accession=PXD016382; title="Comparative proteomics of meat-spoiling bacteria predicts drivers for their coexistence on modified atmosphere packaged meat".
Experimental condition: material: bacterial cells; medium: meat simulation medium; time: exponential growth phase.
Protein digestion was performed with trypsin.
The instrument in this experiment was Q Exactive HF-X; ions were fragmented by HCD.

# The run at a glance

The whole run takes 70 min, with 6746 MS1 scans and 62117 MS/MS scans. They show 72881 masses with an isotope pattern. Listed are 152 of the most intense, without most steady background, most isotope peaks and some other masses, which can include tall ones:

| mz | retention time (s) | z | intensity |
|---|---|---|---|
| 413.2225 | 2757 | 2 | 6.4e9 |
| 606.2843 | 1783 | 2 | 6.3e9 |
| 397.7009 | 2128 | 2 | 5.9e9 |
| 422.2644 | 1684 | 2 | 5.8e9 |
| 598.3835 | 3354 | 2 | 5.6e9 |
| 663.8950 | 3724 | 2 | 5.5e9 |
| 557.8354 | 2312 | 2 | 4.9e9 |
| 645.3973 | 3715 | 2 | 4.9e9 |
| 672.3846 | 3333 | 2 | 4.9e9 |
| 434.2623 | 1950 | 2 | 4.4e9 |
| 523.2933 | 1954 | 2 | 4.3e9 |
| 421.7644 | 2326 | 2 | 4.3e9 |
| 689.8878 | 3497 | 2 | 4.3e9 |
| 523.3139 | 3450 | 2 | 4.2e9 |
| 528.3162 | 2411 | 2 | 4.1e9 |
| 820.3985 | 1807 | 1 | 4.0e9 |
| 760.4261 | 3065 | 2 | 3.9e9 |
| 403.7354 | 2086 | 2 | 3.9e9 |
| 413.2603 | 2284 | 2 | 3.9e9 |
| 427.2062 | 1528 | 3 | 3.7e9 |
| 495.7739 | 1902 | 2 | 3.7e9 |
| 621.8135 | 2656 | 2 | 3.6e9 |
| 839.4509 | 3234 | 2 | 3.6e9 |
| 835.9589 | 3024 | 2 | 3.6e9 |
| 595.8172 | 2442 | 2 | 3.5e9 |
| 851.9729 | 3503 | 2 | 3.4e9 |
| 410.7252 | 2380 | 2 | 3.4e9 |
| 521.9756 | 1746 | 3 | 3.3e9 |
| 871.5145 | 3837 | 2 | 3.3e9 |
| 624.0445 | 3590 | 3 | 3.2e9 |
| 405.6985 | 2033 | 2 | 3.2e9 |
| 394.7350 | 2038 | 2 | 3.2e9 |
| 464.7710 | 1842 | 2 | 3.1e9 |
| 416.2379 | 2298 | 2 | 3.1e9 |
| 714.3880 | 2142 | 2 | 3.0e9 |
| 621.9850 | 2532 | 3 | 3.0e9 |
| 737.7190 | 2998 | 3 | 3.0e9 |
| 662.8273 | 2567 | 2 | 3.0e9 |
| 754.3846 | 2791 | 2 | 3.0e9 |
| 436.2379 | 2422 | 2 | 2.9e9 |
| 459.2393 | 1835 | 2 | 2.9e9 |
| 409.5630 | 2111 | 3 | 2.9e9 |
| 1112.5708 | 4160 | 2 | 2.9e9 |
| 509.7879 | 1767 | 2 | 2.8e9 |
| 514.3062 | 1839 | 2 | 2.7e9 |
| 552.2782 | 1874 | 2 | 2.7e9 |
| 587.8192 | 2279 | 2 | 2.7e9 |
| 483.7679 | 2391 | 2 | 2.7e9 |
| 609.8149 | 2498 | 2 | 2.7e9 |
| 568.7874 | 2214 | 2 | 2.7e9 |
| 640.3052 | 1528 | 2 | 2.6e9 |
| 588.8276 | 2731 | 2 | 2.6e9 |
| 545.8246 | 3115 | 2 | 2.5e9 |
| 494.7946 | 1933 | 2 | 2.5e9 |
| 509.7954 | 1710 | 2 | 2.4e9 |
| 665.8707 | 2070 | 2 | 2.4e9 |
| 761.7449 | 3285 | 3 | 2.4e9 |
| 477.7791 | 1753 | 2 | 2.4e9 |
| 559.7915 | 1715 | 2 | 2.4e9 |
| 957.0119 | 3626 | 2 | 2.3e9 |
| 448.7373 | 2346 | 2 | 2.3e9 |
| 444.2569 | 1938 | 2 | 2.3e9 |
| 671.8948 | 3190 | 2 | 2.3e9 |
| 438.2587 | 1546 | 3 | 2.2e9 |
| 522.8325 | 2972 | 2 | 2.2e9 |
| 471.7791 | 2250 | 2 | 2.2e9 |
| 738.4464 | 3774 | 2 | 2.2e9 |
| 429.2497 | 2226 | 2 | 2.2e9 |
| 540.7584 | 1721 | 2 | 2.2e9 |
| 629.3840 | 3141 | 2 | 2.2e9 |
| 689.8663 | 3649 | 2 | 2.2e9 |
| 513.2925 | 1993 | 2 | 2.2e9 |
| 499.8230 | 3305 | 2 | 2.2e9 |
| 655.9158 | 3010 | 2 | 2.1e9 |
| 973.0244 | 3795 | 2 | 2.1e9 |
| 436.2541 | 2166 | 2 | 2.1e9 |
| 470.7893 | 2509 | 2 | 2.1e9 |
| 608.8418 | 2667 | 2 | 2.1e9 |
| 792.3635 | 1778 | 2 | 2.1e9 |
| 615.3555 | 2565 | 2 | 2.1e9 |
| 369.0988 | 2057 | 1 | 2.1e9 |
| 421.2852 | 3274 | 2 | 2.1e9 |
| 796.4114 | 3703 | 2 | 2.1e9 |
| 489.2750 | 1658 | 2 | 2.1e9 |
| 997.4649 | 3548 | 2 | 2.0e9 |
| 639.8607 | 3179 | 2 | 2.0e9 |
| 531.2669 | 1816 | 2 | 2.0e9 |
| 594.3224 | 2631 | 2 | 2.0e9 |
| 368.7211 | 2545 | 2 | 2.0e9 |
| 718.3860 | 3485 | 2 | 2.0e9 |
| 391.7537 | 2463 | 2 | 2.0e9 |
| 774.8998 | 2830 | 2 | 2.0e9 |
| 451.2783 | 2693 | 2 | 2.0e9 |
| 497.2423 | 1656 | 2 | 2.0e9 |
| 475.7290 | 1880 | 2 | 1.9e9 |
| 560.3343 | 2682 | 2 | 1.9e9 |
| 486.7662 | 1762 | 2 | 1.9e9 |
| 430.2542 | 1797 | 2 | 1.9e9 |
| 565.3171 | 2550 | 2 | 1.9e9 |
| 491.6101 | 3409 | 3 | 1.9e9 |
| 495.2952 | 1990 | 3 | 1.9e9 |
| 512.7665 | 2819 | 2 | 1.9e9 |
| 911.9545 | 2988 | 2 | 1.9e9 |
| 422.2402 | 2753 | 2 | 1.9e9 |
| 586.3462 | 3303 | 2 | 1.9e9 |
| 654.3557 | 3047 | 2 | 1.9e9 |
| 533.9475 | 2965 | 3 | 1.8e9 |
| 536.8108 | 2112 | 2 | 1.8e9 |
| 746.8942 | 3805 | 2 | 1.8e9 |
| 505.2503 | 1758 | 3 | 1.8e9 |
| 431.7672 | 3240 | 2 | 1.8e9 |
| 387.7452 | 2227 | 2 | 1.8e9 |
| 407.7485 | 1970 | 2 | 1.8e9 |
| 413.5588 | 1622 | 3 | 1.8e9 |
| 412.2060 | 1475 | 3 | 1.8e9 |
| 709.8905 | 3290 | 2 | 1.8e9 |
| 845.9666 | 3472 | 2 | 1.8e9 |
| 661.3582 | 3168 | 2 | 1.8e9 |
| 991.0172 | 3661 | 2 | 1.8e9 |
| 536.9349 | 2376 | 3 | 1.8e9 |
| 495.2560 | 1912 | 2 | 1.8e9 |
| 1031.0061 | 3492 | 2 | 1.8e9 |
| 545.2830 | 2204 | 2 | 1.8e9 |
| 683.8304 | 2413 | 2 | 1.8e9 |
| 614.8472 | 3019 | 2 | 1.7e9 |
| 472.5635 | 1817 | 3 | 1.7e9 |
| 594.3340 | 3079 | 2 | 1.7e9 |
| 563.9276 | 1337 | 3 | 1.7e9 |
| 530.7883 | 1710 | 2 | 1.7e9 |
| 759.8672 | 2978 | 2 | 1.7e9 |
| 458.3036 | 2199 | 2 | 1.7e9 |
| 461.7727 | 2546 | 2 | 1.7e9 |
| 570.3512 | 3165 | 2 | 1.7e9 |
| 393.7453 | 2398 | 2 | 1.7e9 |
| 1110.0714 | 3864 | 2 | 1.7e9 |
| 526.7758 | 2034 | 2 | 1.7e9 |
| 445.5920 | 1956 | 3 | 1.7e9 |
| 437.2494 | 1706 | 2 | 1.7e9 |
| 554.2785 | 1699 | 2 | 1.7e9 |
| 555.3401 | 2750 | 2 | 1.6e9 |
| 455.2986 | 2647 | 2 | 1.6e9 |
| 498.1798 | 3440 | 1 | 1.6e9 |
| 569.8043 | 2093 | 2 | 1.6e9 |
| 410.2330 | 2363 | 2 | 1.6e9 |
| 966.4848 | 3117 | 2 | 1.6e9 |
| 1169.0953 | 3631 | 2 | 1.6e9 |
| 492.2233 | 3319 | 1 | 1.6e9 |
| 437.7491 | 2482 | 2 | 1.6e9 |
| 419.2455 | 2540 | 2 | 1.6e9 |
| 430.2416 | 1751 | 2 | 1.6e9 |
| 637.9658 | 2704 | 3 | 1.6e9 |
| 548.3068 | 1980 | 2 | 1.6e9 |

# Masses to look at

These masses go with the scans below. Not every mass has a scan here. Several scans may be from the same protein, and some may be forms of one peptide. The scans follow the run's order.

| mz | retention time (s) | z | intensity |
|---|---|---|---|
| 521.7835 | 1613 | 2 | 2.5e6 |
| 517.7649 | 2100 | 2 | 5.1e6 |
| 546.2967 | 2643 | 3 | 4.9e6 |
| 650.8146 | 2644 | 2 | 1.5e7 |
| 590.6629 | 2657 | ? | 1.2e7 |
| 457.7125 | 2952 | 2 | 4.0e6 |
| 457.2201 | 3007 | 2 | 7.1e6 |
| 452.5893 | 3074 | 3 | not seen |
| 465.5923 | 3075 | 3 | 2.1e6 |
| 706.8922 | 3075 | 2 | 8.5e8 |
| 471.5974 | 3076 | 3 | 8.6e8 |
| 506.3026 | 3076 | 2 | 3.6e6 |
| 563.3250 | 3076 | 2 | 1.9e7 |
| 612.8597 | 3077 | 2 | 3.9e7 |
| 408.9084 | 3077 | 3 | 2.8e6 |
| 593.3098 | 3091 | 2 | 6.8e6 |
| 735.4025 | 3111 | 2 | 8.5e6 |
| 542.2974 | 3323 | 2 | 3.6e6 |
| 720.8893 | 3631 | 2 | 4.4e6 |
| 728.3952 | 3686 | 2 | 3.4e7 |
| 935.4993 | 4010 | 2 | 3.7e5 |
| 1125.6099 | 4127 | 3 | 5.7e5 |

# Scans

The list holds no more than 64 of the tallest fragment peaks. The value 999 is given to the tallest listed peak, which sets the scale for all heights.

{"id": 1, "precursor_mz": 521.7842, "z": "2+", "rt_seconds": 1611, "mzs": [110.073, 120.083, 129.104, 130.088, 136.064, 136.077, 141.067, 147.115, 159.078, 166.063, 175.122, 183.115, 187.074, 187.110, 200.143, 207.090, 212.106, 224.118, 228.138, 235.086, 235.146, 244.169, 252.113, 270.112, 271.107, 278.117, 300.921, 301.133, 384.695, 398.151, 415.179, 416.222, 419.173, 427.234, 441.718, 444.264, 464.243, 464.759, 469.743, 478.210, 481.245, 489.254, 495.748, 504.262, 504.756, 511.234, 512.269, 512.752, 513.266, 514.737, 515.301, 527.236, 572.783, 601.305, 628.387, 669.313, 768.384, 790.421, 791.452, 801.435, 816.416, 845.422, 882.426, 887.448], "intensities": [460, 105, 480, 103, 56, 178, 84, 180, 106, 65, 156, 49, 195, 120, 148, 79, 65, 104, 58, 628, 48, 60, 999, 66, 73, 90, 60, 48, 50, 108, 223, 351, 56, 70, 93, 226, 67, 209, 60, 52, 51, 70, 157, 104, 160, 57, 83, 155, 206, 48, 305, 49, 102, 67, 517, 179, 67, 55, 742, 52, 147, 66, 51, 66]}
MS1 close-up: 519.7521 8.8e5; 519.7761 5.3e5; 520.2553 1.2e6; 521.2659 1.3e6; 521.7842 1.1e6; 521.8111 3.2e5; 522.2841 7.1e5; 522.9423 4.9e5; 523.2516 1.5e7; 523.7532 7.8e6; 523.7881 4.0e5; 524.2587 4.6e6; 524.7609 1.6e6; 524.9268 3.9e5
Candidates:
1. NHYLAPATR (very high)
Protein: LysR family transcriptional regulator (MX635_09685, A0AAW8RA60)
Fragment matches:
mz,ion
252.113,b2
791.452,y7
235.086,b2-17
628.387,y6
110.073,H immonium
515.301,y5
444.264,y4
415.179,b3
464.759,y8^2
513.266,prec-17^2
136.077,Y immonium
175.122,y1
398.151,b3-17
224.118,a2
427.234,y4-17
511.234,b4-17
301.133,internal HY

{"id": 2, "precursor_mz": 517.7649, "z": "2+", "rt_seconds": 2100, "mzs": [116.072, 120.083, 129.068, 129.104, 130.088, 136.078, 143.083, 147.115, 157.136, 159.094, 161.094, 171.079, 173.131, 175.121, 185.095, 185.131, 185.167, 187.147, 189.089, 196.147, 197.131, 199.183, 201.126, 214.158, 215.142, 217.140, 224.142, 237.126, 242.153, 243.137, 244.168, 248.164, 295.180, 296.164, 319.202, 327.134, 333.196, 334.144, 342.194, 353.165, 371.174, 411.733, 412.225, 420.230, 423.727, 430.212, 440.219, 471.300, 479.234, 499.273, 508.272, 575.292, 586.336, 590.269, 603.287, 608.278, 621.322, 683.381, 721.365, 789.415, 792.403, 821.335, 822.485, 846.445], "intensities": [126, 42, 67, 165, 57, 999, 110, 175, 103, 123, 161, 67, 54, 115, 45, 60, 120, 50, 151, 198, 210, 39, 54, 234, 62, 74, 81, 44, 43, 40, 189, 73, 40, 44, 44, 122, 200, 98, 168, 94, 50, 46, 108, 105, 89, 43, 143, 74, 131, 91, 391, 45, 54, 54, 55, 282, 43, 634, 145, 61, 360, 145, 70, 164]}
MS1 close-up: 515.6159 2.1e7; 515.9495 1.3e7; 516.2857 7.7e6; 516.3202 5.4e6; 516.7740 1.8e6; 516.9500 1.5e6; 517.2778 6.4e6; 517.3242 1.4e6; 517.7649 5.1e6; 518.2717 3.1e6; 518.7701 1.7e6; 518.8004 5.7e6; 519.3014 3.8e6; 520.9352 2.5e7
Candidates:
1. STYPDNLPK (moderate)
Protein: Lipoprotein (CKN69_01035, A0A2R8A0K4), if the peptide is right
Fragment matches:
mz,ion
136.078,Y immonium
683.381,y6
244.168,y2
147.115,y1
342.194,y6^2
129.104,y1-18
846.445,y7
161.094,a2
189.089,b2
440.219,internal PDNL
327.134,internal PDN
334.144,b3-18
423.727,y7^2
471.300,y4
171.079,b2-18
130.088,y1-17

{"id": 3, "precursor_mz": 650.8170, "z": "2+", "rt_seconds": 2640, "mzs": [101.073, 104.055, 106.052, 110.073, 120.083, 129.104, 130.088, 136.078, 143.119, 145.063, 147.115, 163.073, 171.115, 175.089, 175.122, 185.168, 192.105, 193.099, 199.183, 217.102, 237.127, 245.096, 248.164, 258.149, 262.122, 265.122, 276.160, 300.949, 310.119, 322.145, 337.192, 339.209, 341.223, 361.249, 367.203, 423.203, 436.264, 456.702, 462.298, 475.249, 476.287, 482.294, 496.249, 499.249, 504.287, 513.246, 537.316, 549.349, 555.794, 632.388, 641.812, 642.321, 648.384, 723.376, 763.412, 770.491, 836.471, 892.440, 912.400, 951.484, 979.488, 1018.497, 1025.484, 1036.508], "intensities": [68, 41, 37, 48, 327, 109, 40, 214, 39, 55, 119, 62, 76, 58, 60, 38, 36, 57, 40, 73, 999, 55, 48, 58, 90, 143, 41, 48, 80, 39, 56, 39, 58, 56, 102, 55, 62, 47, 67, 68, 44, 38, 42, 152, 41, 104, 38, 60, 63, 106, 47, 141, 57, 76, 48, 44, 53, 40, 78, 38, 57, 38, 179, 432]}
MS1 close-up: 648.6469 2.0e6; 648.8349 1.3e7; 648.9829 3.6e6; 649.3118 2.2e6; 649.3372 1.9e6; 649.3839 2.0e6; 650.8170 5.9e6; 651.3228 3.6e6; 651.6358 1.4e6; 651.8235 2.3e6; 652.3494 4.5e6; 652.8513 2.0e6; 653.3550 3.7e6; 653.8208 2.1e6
Candidates:
1. TYGSEDWTLTK (very high)
Protein: Lipoprotein (CKN69_01035, A0A2R8A0K4)
Fragment matches:
mz,ion
237.127,a2
1036.508,y9
136.078,Y immonium
265.122,b2
147.115,y1
129.104,y1-18
462.298,y4
979.488,y8
648.384,y5
361.249,y3
145.063,internal GS
763.412,y6
248.164,y2
641.812,prec-18^2
130.088,y1-17
322.145,b3
1018.497,y9-18

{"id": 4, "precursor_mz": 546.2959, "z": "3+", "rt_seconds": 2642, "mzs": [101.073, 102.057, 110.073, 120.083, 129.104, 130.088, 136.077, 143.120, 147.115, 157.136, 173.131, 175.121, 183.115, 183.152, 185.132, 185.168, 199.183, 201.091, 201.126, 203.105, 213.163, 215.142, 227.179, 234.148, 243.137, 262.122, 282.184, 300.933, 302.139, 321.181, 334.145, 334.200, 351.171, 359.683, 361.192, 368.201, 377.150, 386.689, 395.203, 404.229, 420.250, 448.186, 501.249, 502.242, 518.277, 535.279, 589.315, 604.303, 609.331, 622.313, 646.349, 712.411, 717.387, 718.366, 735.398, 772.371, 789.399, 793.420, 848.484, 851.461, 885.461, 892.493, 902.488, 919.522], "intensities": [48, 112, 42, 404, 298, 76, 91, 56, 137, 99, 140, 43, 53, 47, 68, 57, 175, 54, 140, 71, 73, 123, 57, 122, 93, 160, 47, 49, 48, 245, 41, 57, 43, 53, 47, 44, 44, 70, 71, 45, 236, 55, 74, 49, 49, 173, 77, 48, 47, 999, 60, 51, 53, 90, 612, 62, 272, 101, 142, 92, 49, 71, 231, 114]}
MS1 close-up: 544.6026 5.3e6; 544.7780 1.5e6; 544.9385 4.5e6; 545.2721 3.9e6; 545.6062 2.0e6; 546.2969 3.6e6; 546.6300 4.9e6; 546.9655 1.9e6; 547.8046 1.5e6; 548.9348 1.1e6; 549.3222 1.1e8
Candidates:
1. FKQNAEALISDVSSK (very high)
Protein: Lipoprotein (CKN69_01035, A0A2R8A0K4)
Fragment matches:
mz,ion
622.313,y6
735.398,y7
120.083,F immonium
129.104,y1-18
789.399,b7
321.181,y3
420.250,y4
902.488,b8
199.183,internal LI-28
535.279,y5
848.484,y8
173.131,internal IS-28
201.126,internal IS
147.115,y1
234.148,y2
919.522,y9
102.057,E immonium
157.136,internal AL-28
718.366,b6
589.315,b5
130.088,y1-17
501.249,b4-17
395.203,b7^2
386.689,b7-17^2
185.132,internal AL
772.371,b7-17
227.179,internal LI
201.091,internal AE
359.683,b6^2
717.387,y7-18
183.115,internal IS-18
518.277,b4
885.461,b8-17
604.303,y6-18
101.073,Q immonium
302.139,internal SDV
368.201,y7^2
351.171,b6-17^2

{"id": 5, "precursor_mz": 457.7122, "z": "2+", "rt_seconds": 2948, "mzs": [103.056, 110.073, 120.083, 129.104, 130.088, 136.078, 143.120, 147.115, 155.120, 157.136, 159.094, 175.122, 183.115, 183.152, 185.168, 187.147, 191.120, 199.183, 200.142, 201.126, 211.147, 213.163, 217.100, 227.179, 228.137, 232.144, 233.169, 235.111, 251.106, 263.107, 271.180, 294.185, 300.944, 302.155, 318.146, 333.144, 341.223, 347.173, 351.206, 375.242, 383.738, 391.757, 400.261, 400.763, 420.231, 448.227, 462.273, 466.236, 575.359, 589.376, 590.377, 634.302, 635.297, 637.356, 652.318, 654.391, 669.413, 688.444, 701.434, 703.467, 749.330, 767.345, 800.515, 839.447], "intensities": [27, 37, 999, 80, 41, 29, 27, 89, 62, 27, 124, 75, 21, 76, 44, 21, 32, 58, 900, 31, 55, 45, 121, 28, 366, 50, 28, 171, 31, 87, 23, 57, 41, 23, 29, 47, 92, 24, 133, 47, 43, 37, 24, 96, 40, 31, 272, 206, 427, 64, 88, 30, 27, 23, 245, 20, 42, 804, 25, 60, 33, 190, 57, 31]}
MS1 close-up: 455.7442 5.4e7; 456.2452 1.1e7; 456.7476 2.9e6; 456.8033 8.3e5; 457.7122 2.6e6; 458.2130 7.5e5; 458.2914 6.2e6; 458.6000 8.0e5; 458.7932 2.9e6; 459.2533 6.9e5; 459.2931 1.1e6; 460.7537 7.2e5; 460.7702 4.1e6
Candidates:
1. FDWN(+0.98)GFK (very high)
Protein: Lipoprotein (CKN69_01035, A0A2R8A0K4)
Fragment matches:
mz,ion
120.083,F immonium
652.318,y5
466.236,y4
767.345,y6
235.111,a2
351.206,y3
159.094,W immonium
147.115,y1
263.107,b2
129.104,y1-18
294.185,y2
130.088,y1-17
749.330,y6-18
448.227,y4-18
318.146,y5-17^2
635.297,y5-17

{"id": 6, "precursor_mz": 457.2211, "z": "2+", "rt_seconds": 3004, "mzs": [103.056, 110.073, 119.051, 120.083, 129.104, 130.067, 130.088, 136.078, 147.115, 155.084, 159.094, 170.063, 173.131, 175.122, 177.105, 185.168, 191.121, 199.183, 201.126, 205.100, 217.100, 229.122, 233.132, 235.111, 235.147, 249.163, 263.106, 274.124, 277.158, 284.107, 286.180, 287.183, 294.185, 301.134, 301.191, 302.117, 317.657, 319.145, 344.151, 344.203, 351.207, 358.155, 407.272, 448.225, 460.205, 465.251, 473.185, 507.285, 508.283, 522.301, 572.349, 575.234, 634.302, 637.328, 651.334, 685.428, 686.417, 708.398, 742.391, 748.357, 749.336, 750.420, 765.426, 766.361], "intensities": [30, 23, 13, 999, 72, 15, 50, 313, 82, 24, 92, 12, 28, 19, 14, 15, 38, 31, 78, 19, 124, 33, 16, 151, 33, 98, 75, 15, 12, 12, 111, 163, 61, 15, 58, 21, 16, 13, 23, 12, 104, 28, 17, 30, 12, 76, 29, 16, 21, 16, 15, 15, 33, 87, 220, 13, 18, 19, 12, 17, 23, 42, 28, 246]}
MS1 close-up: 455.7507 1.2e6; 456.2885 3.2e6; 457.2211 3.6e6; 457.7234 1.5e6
Relative to scan 5, the neutral mass is about 0.98 Da lighter. Recurring here: scan 5's b2, y1, y2 and y3. Moved by the same mass: scan 5's y4 to 465.251, y5 to 651.334, y6 to 766.361.
Candidates:
1. FDWNGFK (very high)
Protein: Lipoprotein (CKN69_01035, A0A2R8A0K4)
Fragment matches:
mz,ion
120.083,F immonium
766.361,y6
651.334,y5
235.111,a2
351.207,y3
159.094,W immonium
147.115,y1
465.251,y4
263.106,b2
129.104,y1-18
294.185,y2
130.088,y1-17
634.302,y5-17
448.225,y4-17
473.185,internal DWNG
358.155,internal WNG
749.336,y6-17
302.117,internal DW
205.100,internal GF
748.357,y6-18
317.657,y5-17^2
233.132,y4^2
274.124,internal DW-28
301.134,internal WN
177.105,internal GF-28
319.145,internal NGF
277.158,y2-17

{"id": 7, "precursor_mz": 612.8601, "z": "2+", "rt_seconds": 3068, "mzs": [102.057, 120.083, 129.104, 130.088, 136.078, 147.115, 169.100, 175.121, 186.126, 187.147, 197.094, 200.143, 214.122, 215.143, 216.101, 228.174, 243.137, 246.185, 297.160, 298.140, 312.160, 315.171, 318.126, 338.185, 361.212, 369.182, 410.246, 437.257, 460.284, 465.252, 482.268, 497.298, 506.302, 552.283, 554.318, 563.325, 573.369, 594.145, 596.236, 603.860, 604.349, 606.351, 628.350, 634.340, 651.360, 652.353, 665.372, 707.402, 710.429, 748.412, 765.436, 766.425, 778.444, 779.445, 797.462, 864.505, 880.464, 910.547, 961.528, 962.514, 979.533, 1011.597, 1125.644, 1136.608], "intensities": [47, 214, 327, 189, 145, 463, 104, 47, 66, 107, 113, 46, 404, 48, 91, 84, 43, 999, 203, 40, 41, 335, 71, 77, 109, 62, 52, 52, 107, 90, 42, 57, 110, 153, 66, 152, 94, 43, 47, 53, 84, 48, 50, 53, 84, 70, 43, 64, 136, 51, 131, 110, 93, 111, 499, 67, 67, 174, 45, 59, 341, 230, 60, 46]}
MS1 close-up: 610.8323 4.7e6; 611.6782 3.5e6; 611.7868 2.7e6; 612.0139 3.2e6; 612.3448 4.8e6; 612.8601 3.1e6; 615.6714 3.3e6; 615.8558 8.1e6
Candidates:
1. VNTISHLVDVK (very high)
Protein: Large ribosomal subunit protein uL30 (rpmD, A0A2R7ZU34)
Fragment matches:
mz,ion
246.185,y2
797.462,y7
147.115,y1
214.122,b2
979.533,b9
315.171,b3
129.104,y1-18
1011.597,y9
297.160,b3-18
130.088,y1-17
910.547,y8
563.325,y10^2
710.429,y6
765.436,b7
197.094,b2-17
779.445,y7-18
506.302,y9^2
361.212,y3
187.147,internal TI-28
460.284,y4
573.369,y5
216.101,internal NT
465.252,internal HLVD
228.174,y2-18
604.349,prec-17^2
338.185,internal ISH
652.353,b6
864.505,b8
554.318,y10-18^2
186.126,a2
1125.644,y10
962.514,b9-17
497.298,y9-18^2
634.340,b6-18
437.257,internal SHLV
410.246,b4-18
748.412,b7-17
215.143,internal TI
961.528,b9-18

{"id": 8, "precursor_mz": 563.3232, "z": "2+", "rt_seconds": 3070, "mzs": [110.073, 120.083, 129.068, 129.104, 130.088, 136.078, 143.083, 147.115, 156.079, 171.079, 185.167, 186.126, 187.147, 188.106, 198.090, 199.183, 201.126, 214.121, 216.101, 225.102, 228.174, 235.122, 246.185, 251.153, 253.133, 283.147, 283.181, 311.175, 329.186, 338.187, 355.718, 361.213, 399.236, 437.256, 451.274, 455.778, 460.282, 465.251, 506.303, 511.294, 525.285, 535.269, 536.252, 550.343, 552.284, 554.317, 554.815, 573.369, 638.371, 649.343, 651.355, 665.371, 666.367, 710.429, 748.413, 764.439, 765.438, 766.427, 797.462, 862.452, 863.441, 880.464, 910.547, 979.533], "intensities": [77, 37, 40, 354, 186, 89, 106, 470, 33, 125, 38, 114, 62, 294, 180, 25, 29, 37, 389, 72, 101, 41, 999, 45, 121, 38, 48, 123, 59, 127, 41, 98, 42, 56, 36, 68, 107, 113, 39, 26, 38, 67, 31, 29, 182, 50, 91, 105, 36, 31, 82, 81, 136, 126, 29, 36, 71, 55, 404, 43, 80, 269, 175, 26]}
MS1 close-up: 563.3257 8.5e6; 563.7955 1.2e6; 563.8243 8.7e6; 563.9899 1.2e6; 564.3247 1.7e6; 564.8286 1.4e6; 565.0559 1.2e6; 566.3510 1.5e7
Compared with scan 7, the neutral mass is about 99.07 Da lighter. The two peak together, so the shorter may have broken off the longer in the ion source. Recurring here: scan 7's y2, y3, y4, y5, y6, y7, y8 and y9^2. Shifted by that mass: scan 7's b3 to 216.101 (b2 here), b7 to 666.367 (b6 here), b8 to 765.438 (b7 here), b9 to 880.464 (b8 here).
Candidates:
1. NTISHLVDVK (very high)
Protein: Large ribosomal subunit protein uL30 (rpmD, A0A2R7ZU34)
Fragment matches:
mz,ion
246.185,y2
147.115,y1
797.462,y7
216.101,b2
129.104,y1-18
188.106,a2
880.464,b8
130.088,y1-17
198.090,b2-18
910.547,y8
666.367,b6
338.187,internal ISH
710.429,y6
311.175,b3-18
465.251,internal HLVD
460.282,y4
573.369,y5
228.174,y2-18
361.213,y3
554.815,prec-17^2
863.441,b8-17
110.073,H immonium
225.102,internal SH
765.438,b7
455.778,y8^2
535.269,b5-18
329.186,b3
437.256,internal SHLV
554.317,prec-18^2
251.153,internal HL
862.452,b8-18
399.236,y7^2
355.718,y6^2
506.303,y9^2
638.371,a6
451.274,internal ISHL
536.252,b5-17
649.343,b6-17
748.413,b7-17
201.126,internal IS
979.533,b9

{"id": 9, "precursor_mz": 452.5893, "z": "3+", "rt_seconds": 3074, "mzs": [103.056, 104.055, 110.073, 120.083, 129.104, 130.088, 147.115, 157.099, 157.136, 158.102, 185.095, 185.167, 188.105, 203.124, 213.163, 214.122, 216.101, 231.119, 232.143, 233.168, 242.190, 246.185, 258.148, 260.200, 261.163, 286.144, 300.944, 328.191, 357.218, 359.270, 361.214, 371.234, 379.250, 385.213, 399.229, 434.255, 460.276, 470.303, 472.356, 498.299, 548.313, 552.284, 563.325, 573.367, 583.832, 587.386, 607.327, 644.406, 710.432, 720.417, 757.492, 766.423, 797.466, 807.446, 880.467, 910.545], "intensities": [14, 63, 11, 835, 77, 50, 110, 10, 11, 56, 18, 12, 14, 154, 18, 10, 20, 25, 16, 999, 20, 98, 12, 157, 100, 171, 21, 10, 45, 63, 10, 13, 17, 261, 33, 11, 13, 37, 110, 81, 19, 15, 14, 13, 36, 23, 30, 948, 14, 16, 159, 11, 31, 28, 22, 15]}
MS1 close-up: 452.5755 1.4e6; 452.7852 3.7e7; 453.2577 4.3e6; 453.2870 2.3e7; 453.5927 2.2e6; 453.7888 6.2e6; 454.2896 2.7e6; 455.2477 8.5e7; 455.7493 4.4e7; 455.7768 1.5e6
Relative to scan 7, the neutral mass is about 131.04 Da heavier. Recurring here: scan 7's y2, y3, y4, y5, y6, y7, y8 and y10^2.
Candidates:
1. MVNTISHLVDVK (high)
Protein: Large ribosomal subunit protein uL30 (rpmD, A0A2R7ZU34)
Fragment matches:
mz,ion
203.124,a2
147.115,y1
246.185,y2
129.104,y1-18
104.055,M immonium
130.088,y1-17
399.229,y7^2
797.466,y7
231.119,b2
910.545,y8
563.325,y10^2
710.432,y6
573.367,y5
460.276,y4
110.073,H immonium
361.214,y3

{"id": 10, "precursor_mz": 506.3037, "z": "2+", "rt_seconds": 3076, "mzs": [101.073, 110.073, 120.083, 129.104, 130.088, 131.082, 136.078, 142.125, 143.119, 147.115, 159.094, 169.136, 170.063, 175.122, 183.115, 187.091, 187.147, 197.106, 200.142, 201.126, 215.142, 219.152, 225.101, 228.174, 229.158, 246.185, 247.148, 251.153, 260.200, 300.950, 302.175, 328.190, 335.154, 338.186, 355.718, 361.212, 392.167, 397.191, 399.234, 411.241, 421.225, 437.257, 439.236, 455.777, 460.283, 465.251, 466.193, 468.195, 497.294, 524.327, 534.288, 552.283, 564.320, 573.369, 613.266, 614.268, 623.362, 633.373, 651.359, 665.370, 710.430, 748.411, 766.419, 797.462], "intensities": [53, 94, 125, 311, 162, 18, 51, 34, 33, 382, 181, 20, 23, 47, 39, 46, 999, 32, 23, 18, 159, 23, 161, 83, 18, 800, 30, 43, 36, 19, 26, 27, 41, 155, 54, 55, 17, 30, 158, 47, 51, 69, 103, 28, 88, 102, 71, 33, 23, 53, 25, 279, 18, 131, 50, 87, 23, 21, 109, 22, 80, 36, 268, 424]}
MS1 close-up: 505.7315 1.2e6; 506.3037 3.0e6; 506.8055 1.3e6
Against scan 8, the neutral mass is about 114.04 Da lighter. The two peak together, so the shorter may have broken off the longer in the ion source. Recurring here: that scan's y3, y4, y5, y6, y6^2, y7, y7^2 and y8^2. Shifted by that mass: that scan's b3 to 215.142 (b2 here), b8 to 766.419 (b7 here).
Candidates:
1. TISHLVDVK (very high)
Protein: Large ribosomal subunit protein uL30 (rpmD, A0A2R7ZU34)
Fragment matches:
mz,ion
187.147,a2
246.185,y2
797.462,y7
147.115,y1
129.104,y1-18
766.419,b7
130.088,y1-17
225.101,internal SH
215.142,b2
399.234,y7^2
338.186,internal ISH
573.369,y5
439.236,b4
465.251,internal HLVD
110.073,H immonium
460.283,y4
228.174,y2-18
710.430,y6
437.257,internal SHLV
361.212,y3
355.718,y6^2
421.225,b4-18
411.241,a4
251.153,internal HL
183.115,internal IS-18
748.411,b7-18
197.106,internal SH-28
455.777,y8^2
328.190,internal LVD
302.175,b3
497.294,prec-18^2
201.126,internal IS
229.158,y2-17

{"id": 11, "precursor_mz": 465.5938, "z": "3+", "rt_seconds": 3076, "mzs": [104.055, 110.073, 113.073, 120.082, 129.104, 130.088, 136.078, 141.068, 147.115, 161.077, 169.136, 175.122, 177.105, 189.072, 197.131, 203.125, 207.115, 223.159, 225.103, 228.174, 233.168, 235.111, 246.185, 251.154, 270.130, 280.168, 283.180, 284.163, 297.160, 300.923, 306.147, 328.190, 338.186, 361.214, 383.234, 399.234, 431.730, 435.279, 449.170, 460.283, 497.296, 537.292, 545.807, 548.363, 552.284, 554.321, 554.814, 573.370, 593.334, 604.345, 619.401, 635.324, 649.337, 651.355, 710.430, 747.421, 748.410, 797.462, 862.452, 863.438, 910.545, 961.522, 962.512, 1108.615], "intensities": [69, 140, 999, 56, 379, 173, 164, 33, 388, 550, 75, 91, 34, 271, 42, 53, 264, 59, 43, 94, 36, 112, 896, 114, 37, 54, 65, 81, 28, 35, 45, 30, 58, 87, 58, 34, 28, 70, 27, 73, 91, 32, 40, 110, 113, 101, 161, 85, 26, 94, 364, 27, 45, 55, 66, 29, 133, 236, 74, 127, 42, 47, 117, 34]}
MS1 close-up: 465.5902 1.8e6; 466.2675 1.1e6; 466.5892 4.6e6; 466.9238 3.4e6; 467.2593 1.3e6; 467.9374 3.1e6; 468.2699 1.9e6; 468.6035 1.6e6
Against scan 9, the neutral mass is about 39.01 Da heavier. The peaks in common include scan 9's y2, y3, y4, y5, y6, y7, y7^2 and y8.
Candidates:
1. GMVNT(-18.01)ISHLVDVK (high)
Protein: Large ribosomal subunit protein uL30 (rpmD, A0A2R7ZU34)
Fragment matches:
mz,ion
246.185,y2
161.077,a2
147.115,y1
129.104,y1-18
189.072,b2
797.462,y7
130.088,y1-17
110.073,H immonium
251.154,internal HL
554.321,y10^2
228.174,y2-18
497.296,y9^2
361.214,y3
573.370,y5
284.163,internal T(-18.01)IS
169.136,internal T(-18.01)I-28
460.283,y4
104.055,M immonium
710.430,y6
223.159,internal HL-28
338.186,internal ISH
225.103,internal SH
197.131,internal T(-18.01)I
910.545,y8
545.807,y10-17^2
270.130,b3-18
399.234,y7^2
328.190,internal LVD
297.160,internal VNT(-18.01)

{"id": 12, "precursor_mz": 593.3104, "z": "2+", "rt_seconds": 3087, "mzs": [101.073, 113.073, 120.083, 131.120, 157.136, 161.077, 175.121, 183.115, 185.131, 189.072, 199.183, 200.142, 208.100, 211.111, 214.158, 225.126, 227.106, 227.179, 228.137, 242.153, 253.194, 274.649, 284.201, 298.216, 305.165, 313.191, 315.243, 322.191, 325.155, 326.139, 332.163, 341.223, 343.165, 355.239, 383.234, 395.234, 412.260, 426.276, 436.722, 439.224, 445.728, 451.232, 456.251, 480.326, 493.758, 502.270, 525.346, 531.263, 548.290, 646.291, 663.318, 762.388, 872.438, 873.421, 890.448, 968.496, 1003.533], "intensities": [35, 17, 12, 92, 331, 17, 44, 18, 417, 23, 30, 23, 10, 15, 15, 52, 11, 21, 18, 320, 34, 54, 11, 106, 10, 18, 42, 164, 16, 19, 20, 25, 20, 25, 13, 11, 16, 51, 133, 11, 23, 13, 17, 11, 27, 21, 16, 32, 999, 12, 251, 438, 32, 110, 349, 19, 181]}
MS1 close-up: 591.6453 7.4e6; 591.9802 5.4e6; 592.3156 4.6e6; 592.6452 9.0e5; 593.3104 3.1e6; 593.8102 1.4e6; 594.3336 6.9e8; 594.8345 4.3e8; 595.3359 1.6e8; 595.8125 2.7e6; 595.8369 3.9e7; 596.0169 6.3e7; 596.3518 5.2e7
Candidates: unknown

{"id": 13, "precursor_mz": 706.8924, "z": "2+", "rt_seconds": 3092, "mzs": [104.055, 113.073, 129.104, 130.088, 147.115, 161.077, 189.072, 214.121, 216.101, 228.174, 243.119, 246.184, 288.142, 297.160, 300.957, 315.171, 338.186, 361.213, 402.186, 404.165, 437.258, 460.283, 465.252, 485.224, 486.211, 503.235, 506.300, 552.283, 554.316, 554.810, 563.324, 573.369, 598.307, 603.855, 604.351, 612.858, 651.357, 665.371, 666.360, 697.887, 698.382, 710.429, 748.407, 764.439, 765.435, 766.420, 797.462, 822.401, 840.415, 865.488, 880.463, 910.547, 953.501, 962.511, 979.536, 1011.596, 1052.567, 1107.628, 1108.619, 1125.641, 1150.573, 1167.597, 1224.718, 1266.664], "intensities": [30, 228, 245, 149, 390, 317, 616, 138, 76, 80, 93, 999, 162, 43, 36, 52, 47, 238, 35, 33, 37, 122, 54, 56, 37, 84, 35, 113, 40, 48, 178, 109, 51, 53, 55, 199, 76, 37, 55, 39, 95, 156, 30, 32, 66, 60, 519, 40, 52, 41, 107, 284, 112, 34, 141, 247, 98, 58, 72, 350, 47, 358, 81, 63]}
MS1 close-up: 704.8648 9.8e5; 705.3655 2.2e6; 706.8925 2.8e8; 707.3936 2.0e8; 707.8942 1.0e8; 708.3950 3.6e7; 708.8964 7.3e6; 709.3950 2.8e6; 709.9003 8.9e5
Relative to scan 11, the neutral mass is about 18.01 Da heavier. Recurring here: that scan's y1, y2, y3, y4, y5, y6, y7 and y8. Shifted by that mass, divided by the ion's charge: that scan's y9^2 to 506.300, y10^2 to 563.324.
Candidates:
1. GMVNTISHLVDVK (very high)
Protein: Large ribosomal subunit protein uL30 (rpmD, A0A2R7ZU34)
Fragment matches:
mz,ion
246.184,y2
189.072,b2
797.462,y7
147.115,y1
1167.597,b11
1125.641,y10
161.077,a2
910.547,y8
1011.596,y9
129.104,y1-18
361.213,y3
612.858,y11^2
563.324,y10^2
288.142,b3
710.429,y6
130.088,y1-17
214.121,internal VN
460.283,y4
953.501,b9
573.369,y5
1052.567,b10
698.382,prec-17^2
503.235,b5
1224.718,y11
228.174,y2-18
216.101,internal NT
1108.619,y10-17
1266.664,b12
1107.628,y10-18
485.224,b5-18
604.351,y11-17^2
465.252,internal HLVD
603.855,y11-18^2
315.171,internal VNT
840.415,b8
598.307,b6-18
554.810,y10-17^2
1150.573,b11-17
338.186,internal ISH
297.160,internal VNT-18
822.401,b8-18
554.316,y10-18^2
697.887,prec-18^2
437.258,internal SHLV
486.211,b5-17
506.300,y9^2
402.186,b4
104.055,M immonium

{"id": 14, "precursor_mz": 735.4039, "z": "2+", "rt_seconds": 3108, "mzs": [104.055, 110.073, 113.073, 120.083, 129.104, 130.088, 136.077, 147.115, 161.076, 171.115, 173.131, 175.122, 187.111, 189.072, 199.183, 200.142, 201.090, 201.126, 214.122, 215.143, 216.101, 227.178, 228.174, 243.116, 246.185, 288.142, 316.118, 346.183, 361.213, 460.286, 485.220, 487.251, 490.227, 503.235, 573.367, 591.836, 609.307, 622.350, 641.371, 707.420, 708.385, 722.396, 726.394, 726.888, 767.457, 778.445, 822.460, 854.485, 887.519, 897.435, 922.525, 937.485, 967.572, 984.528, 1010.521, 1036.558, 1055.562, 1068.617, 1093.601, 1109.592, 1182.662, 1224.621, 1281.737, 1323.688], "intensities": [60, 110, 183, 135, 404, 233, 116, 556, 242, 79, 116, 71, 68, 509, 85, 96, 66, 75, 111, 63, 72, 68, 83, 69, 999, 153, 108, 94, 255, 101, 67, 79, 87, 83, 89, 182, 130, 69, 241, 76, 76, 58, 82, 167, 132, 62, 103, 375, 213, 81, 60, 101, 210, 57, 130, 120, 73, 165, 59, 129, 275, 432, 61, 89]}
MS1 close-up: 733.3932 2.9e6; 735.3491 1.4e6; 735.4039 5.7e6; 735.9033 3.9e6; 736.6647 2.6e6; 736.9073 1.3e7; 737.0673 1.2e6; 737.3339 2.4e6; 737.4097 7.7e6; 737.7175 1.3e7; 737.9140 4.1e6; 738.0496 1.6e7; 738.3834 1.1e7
Against scan 13, the neutral mass is about 57.02 Da heavier. Recurring here: scan 13's b2, b3, b5, y1, y2, y3, y4 and y5. Shifted by that mass: scan 13's b8 to 897.435, b9 to 1010.521, b10 to 1109.592, b11 to 1224.621, b12 to 1323.688.
Candidates:
1. GMVNTISH(+57.02)LVDVK (moderate)
Protein: Large ribosomal subunit protein uL30 (rpmD, A0A2R7ZU34), if the peptide is right
Fragment matches:
mz,ion
246.185,y2
147.115,y1
189.072,b2
1224.621,b11
129.104,y1-18
854.485,y7
1182.662,y10
361.213,y3
161.076,a2
641.371,y11^2
130.088,y1-17
967.572,y8
591.836,y10^2
726.888,prec-17^2
1068.617,y9
288.142,b3
767.457,y6
1010.521,b9
1109.592,b10
173.131,internal IS-28
214.122,internal VN
110.073,H immonium
460.286,y4
1323.688,b12
573.367,y5
228.174,y2-18
503.235,b5
726.394,prec-18^2
897.435,b8
201.126,internal IS
216.101,internal NT
485.220,b5-18
215.143,internal TI
1281.737,y11
104.055,M immonium

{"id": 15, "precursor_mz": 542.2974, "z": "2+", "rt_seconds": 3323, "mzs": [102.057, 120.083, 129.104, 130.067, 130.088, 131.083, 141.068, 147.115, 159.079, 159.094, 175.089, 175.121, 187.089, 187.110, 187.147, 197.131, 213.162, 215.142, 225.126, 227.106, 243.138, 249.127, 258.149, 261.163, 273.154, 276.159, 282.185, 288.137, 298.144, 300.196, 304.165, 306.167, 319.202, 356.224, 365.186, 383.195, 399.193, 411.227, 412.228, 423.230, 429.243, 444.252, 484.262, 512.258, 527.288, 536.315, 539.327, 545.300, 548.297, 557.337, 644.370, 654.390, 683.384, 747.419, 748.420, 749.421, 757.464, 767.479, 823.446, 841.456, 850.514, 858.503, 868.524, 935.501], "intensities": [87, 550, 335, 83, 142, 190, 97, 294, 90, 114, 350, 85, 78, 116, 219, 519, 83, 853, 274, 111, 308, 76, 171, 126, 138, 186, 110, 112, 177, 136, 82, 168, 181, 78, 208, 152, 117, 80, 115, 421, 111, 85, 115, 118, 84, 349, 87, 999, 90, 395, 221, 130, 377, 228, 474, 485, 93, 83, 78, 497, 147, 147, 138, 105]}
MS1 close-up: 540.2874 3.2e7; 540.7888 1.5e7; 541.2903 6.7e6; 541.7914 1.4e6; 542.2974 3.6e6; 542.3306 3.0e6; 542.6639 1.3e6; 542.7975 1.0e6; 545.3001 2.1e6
Candidates:
1. ELGTFLFEK (very high)
Protein: LysR family transcriptional regulator (MX635_09685, A0AAW8RA60)
Fragment matches:
mz,ion
215.142,a2
120.083,F immonium
841.456,y7
423.230,y3
683.384,y5
536.315,y4
129.104,y1-18
243.138,b2
147.115,y1
225.126,b2-18
276.159,y2
258.149,y2-18
383.195,b4-18
130.088,y1-17
412.228,y7-18^2
102.057,a1
823.446,y7-18
Apparently also in the isolation window: DSLKIPITLVPEATK [z=3] - y3 319.202, b4 444.252, y5 545.300, b5 557.337, y6 644.370, b6 654.390, b7 767.479, y8 858.503, b8 868.524

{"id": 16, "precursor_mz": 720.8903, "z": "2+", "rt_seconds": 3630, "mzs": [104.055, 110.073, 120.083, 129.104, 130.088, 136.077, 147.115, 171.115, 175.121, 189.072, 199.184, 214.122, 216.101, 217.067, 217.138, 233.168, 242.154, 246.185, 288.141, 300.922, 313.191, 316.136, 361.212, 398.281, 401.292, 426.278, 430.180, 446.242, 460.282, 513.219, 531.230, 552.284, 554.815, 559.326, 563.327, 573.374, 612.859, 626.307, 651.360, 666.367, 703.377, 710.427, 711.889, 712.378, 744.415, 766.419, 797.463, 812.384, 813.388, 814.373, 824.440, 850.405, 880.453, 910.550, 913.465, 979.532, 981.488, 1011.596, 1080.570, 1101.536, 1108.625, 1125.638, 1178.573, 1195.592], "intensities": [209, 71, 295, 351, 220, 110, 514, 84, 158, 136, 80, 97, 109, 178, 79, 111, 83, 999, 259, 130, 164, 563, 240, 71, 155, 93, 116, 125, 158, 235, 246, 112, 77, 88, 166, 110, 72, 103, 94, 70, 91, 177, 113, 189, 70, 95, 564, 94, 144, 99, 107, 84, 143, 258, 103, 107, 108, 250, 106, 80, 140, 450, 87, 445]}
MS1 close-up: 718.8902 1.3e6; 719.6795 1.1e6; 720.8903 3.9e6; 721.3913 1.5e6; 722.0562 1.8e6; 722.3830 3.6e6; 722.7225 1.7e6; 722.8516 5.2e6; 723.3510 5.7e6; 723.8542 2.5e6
Relative to scan 13, the neutral mass is about 28.00 Da heavier. Recurring here: that scan's y5, y6, y7, y8, y9, y10, y10^2 and y11^2. Shifted by that mass: that scan's b2 to 217.067, b3 to 316.136, b4 to 430.180, b5 to 531.230, b9 to 981.488.
Candidates:
1. (+27.99)-GMVNTISHLVDVK (high)
Protein: Large ribosomal subunit protein uL30 (rpmD, A0A2R7ZU34)
Fragment matches:
mz,ion
246.185,y2
797.463,y7
316.136,b3
147.115,y1
1125.638,y10
1195.592,b11
129.104,y1-18
288.141,a3
910.550,y8
1011.596,y9
531.230,b5
361.212,y3
513.219,b5-18
130.088,y1-17
104.055,M immonium
712.378,prec-17^2
217.067,b2
710.427,y6
563.327,y10^2
460.282,y4
1108.625,y10-17
189.072,a2
430.180,b4
711.889,prec-18^2
573.374,y5
216.101,internal NT
981.488,b9
1080.570,b10
626.307,b6-18
214.122,internal VN
1178.573,b11-17
850.405,b8-18
554.815,y10-17^2
612.859,y11^2
110.073,H immonium

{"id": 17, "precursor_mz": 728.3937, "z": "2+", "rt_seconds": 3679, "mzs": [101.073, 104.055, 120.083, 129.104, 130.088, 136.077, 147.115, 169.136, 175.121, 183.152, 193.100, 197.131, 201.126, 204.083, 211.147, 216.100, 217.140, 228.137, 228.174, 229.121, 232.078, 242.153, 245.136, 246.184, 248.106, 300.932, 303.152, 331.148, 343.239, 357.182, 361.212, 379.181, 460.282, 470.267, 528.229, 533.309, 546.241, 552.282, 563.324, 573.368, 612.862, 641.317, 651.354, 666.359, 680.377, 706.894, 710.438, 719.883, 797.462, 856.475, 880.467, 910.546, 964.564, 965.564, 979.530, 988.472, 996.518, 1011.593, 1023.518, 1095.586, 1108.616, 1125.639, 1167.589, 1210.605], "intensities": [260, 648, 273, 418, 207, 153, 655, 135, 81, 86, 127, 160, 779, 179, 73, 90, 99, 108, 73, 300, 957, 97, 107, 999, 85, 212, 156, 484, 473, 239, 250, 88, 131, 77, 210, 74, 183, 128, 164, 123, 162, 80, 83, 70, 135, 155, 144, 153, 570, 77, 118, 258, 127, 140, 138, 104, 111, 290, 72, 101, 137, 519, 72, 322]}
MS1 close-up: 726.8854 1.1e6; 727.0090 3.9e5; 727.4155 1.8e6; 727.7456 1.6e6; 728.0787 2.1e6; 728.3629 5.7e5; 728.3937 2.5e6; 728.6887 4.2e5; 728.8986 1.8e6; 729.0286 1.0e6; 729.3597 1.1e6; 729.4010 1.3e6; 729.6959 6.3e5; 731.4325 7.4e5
Compared with scan 13, the neutral mass is about 43.00 Da heavier. Recurring here: that scan's y4, y5, y7, y8, y9, y10, y10^2 and y11^2. Moved by the same mass: scan 13's b2 to 232.078, b3 to 331.148, b5 to 546.241, b11 to 1210.605.
Candidates:
1. (+43.01)-GMVNTISHLVDVK (high)
Protein: Large ribosomal subunit protein uL30 (rpmD, A0A2R7ZU34)
Fragment matches:
mz,ion
246.184,y2
232.078,b2
201.126,internal IS
147.115,y1
104.055,M immonium
797.462,y7
1125.639,y10
331.148,b3
129.104,y1-18
1210.605,b11
1011.593,y9
910.546,y8
361.212,y3
528.229,b5-18
130.088,y1-17
546.241,b5
204.083,a2
563.324,y10^2
612.862,y11^2
303.152,a3
719.883,prec-17^2
1108.616,y10-17
460.282,y4
573.368,y5
216.100,internal NT
641.317,b6-18
228.174,y2-18

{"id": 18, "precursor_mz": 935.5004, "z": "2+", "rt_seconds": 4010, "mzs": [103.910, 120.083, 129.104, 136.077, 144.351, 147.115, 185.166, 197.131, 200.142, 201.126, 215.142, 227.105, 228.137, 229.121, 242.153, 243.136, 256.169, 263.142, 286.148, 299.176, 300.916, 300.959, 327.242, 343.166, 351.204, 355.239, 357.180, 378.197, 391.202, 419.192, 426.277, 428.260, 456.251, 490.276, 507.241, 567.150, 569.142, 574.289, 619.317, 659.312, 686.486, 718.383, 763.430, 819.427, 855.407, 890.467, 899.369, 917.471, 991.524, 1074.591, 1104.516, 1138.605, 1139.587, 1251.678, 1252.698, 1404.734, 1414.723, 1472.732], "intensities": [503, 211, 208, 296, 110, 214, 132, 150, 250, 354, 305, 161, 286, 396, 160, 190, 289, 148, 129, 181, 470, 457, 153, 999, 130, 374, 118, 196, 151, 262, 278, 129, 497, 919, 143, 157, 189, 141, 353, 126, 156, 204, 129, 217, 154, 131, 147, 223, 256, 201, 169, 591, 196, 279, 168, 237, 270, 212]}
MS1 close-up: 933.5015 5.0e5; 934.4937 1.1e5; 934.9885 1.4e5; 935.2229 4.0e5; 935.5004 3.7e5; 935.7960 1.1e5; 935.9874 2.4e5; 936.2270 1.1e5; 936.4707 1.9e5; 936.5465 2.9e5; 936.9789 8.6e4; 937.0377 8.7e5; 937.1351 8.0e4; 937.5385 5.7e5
Candidates:
1. DINLYIFTATLDPM(+15.99)VK (very high)
Protein: Lipoprotein (CKN69_01035, A0A2R8A0K4)
Fragment matches:
mz,ion
343.166,b3
490.276,y4
1138.605,y10
456.251,b4
229.121,b2
201.126,a2
619.317,b5
136.077,Y immonium
1251.678,y11
426.277,y4-64
991.524,y9
147.115,y1
120.083,F immonium
129.104,y1-18
718.383,y6
1074.591,y10-64
391.202,internal NLY
890.467,y8

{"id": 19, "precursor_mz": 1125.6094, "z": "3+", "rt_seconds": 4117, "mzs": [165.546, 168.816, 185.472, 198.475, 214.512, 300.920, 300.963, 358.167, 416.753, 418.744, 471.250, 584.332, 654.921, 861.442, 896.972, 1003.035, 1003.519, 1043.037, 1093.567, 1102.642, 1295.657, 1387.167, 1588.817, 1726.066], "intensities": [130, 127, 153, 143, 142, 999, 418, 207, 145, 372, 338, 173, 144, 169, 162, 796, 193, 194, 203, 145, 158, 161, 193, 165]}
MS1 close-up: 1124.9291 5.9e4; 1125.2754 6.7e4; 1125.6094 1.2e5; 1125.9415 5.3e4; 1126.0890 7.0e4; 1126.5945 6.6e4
Candidates: no reliable match

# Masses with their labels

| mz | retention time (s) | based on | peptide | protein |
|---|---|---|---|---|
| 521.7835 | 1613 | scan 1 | NHYLAPATR | LysR family transcriptional regulator (A0AAW8RA60) |
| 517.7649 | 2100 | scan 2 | STYPDNLPK (uncertain) | Lipoprotein (A0A2R8A0K4), if the peptide is right |
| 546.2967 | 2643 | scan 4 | FKQNAEALISDVSSK | Lipoprotein (A0A2R8A0K4) |
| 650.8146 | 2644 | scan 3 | TYGSEDWTLTK | Lipoprotein (A0A2R8A0K4) |
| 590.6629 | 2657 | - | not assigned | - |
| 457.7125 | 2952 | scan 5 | FDWN(+0.98)GFK | Lipoprotein (A0A2R8A0K4) |
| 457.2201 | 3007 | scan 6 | FDWNGFK | Lipoprotein (A0A2R8A0K4) |
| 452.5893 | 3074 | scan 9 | MVNTISHLVDVK | rpmD |
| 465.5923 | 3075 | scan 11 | GMVNT(-18.01)ISHLVDVK | rpmD |
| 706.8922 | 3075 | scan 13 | GMVNTISHLVDVK | rpmD |
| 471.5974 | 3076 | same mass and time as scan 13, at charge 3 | GMVNTISHLVDVK | rpmD |
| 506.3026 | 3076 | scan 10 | TISHLVDVK | rpmD |
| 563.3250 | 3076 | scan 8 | NTISHLVDVK | rpmD |
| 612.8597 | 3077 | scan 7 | VNTISHLVDVK | rpmD |
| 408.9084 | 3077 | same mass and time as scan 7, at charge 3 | VNTISHLVDVK | rpmD |
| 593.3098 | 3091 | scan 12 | not assigned | - |
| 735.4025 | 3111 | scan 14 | GMVNTISH(+57.02)LVDVK (uncertain) | rpmD, if the peptide is right |
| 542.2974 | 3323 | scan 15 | ELGTFLFEK | LysR family transcriptional regulator (A0AAW8RA60) |
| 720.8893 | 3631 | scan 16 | (+27.99)-GMVNTISHLVDVK | rpmD |
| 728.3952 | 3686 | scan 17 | (+43.01)-GMVNTISHLVDVK | rpmD |
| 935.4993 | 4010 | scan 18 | DINLYIFTATLDPM(+15.99)VK | Lipoprotein (A0A2R8A0K4) |
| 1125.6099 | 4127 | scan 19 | not assigned | - |

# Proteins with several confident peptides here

- Scans 1 and 15: 2 peptides of LysR family transcriptional regulator (MX635_09685, A0AAW8RA60). These scans cover residues 42-50 and 274-282 of its 300 residues.
- Scans 3, 4, 5, 6 and 18: 4 peptides of Lipoprotein (CKN69_01035, A0A2R8A0K4). These scans cover residues 56-73, 137-151 and 153-168 of its 196 residues. Scan 2 may belong here too.
- Scans 7, 8, 9, 10, 11, 13, 16 and 17: 5 peptides of Large ribosomal subunit protein uL30 (rpmD, A0A2R7ZU34). These scans cover residues 45-57 of its 59 residues. Scan 14 may belong here too.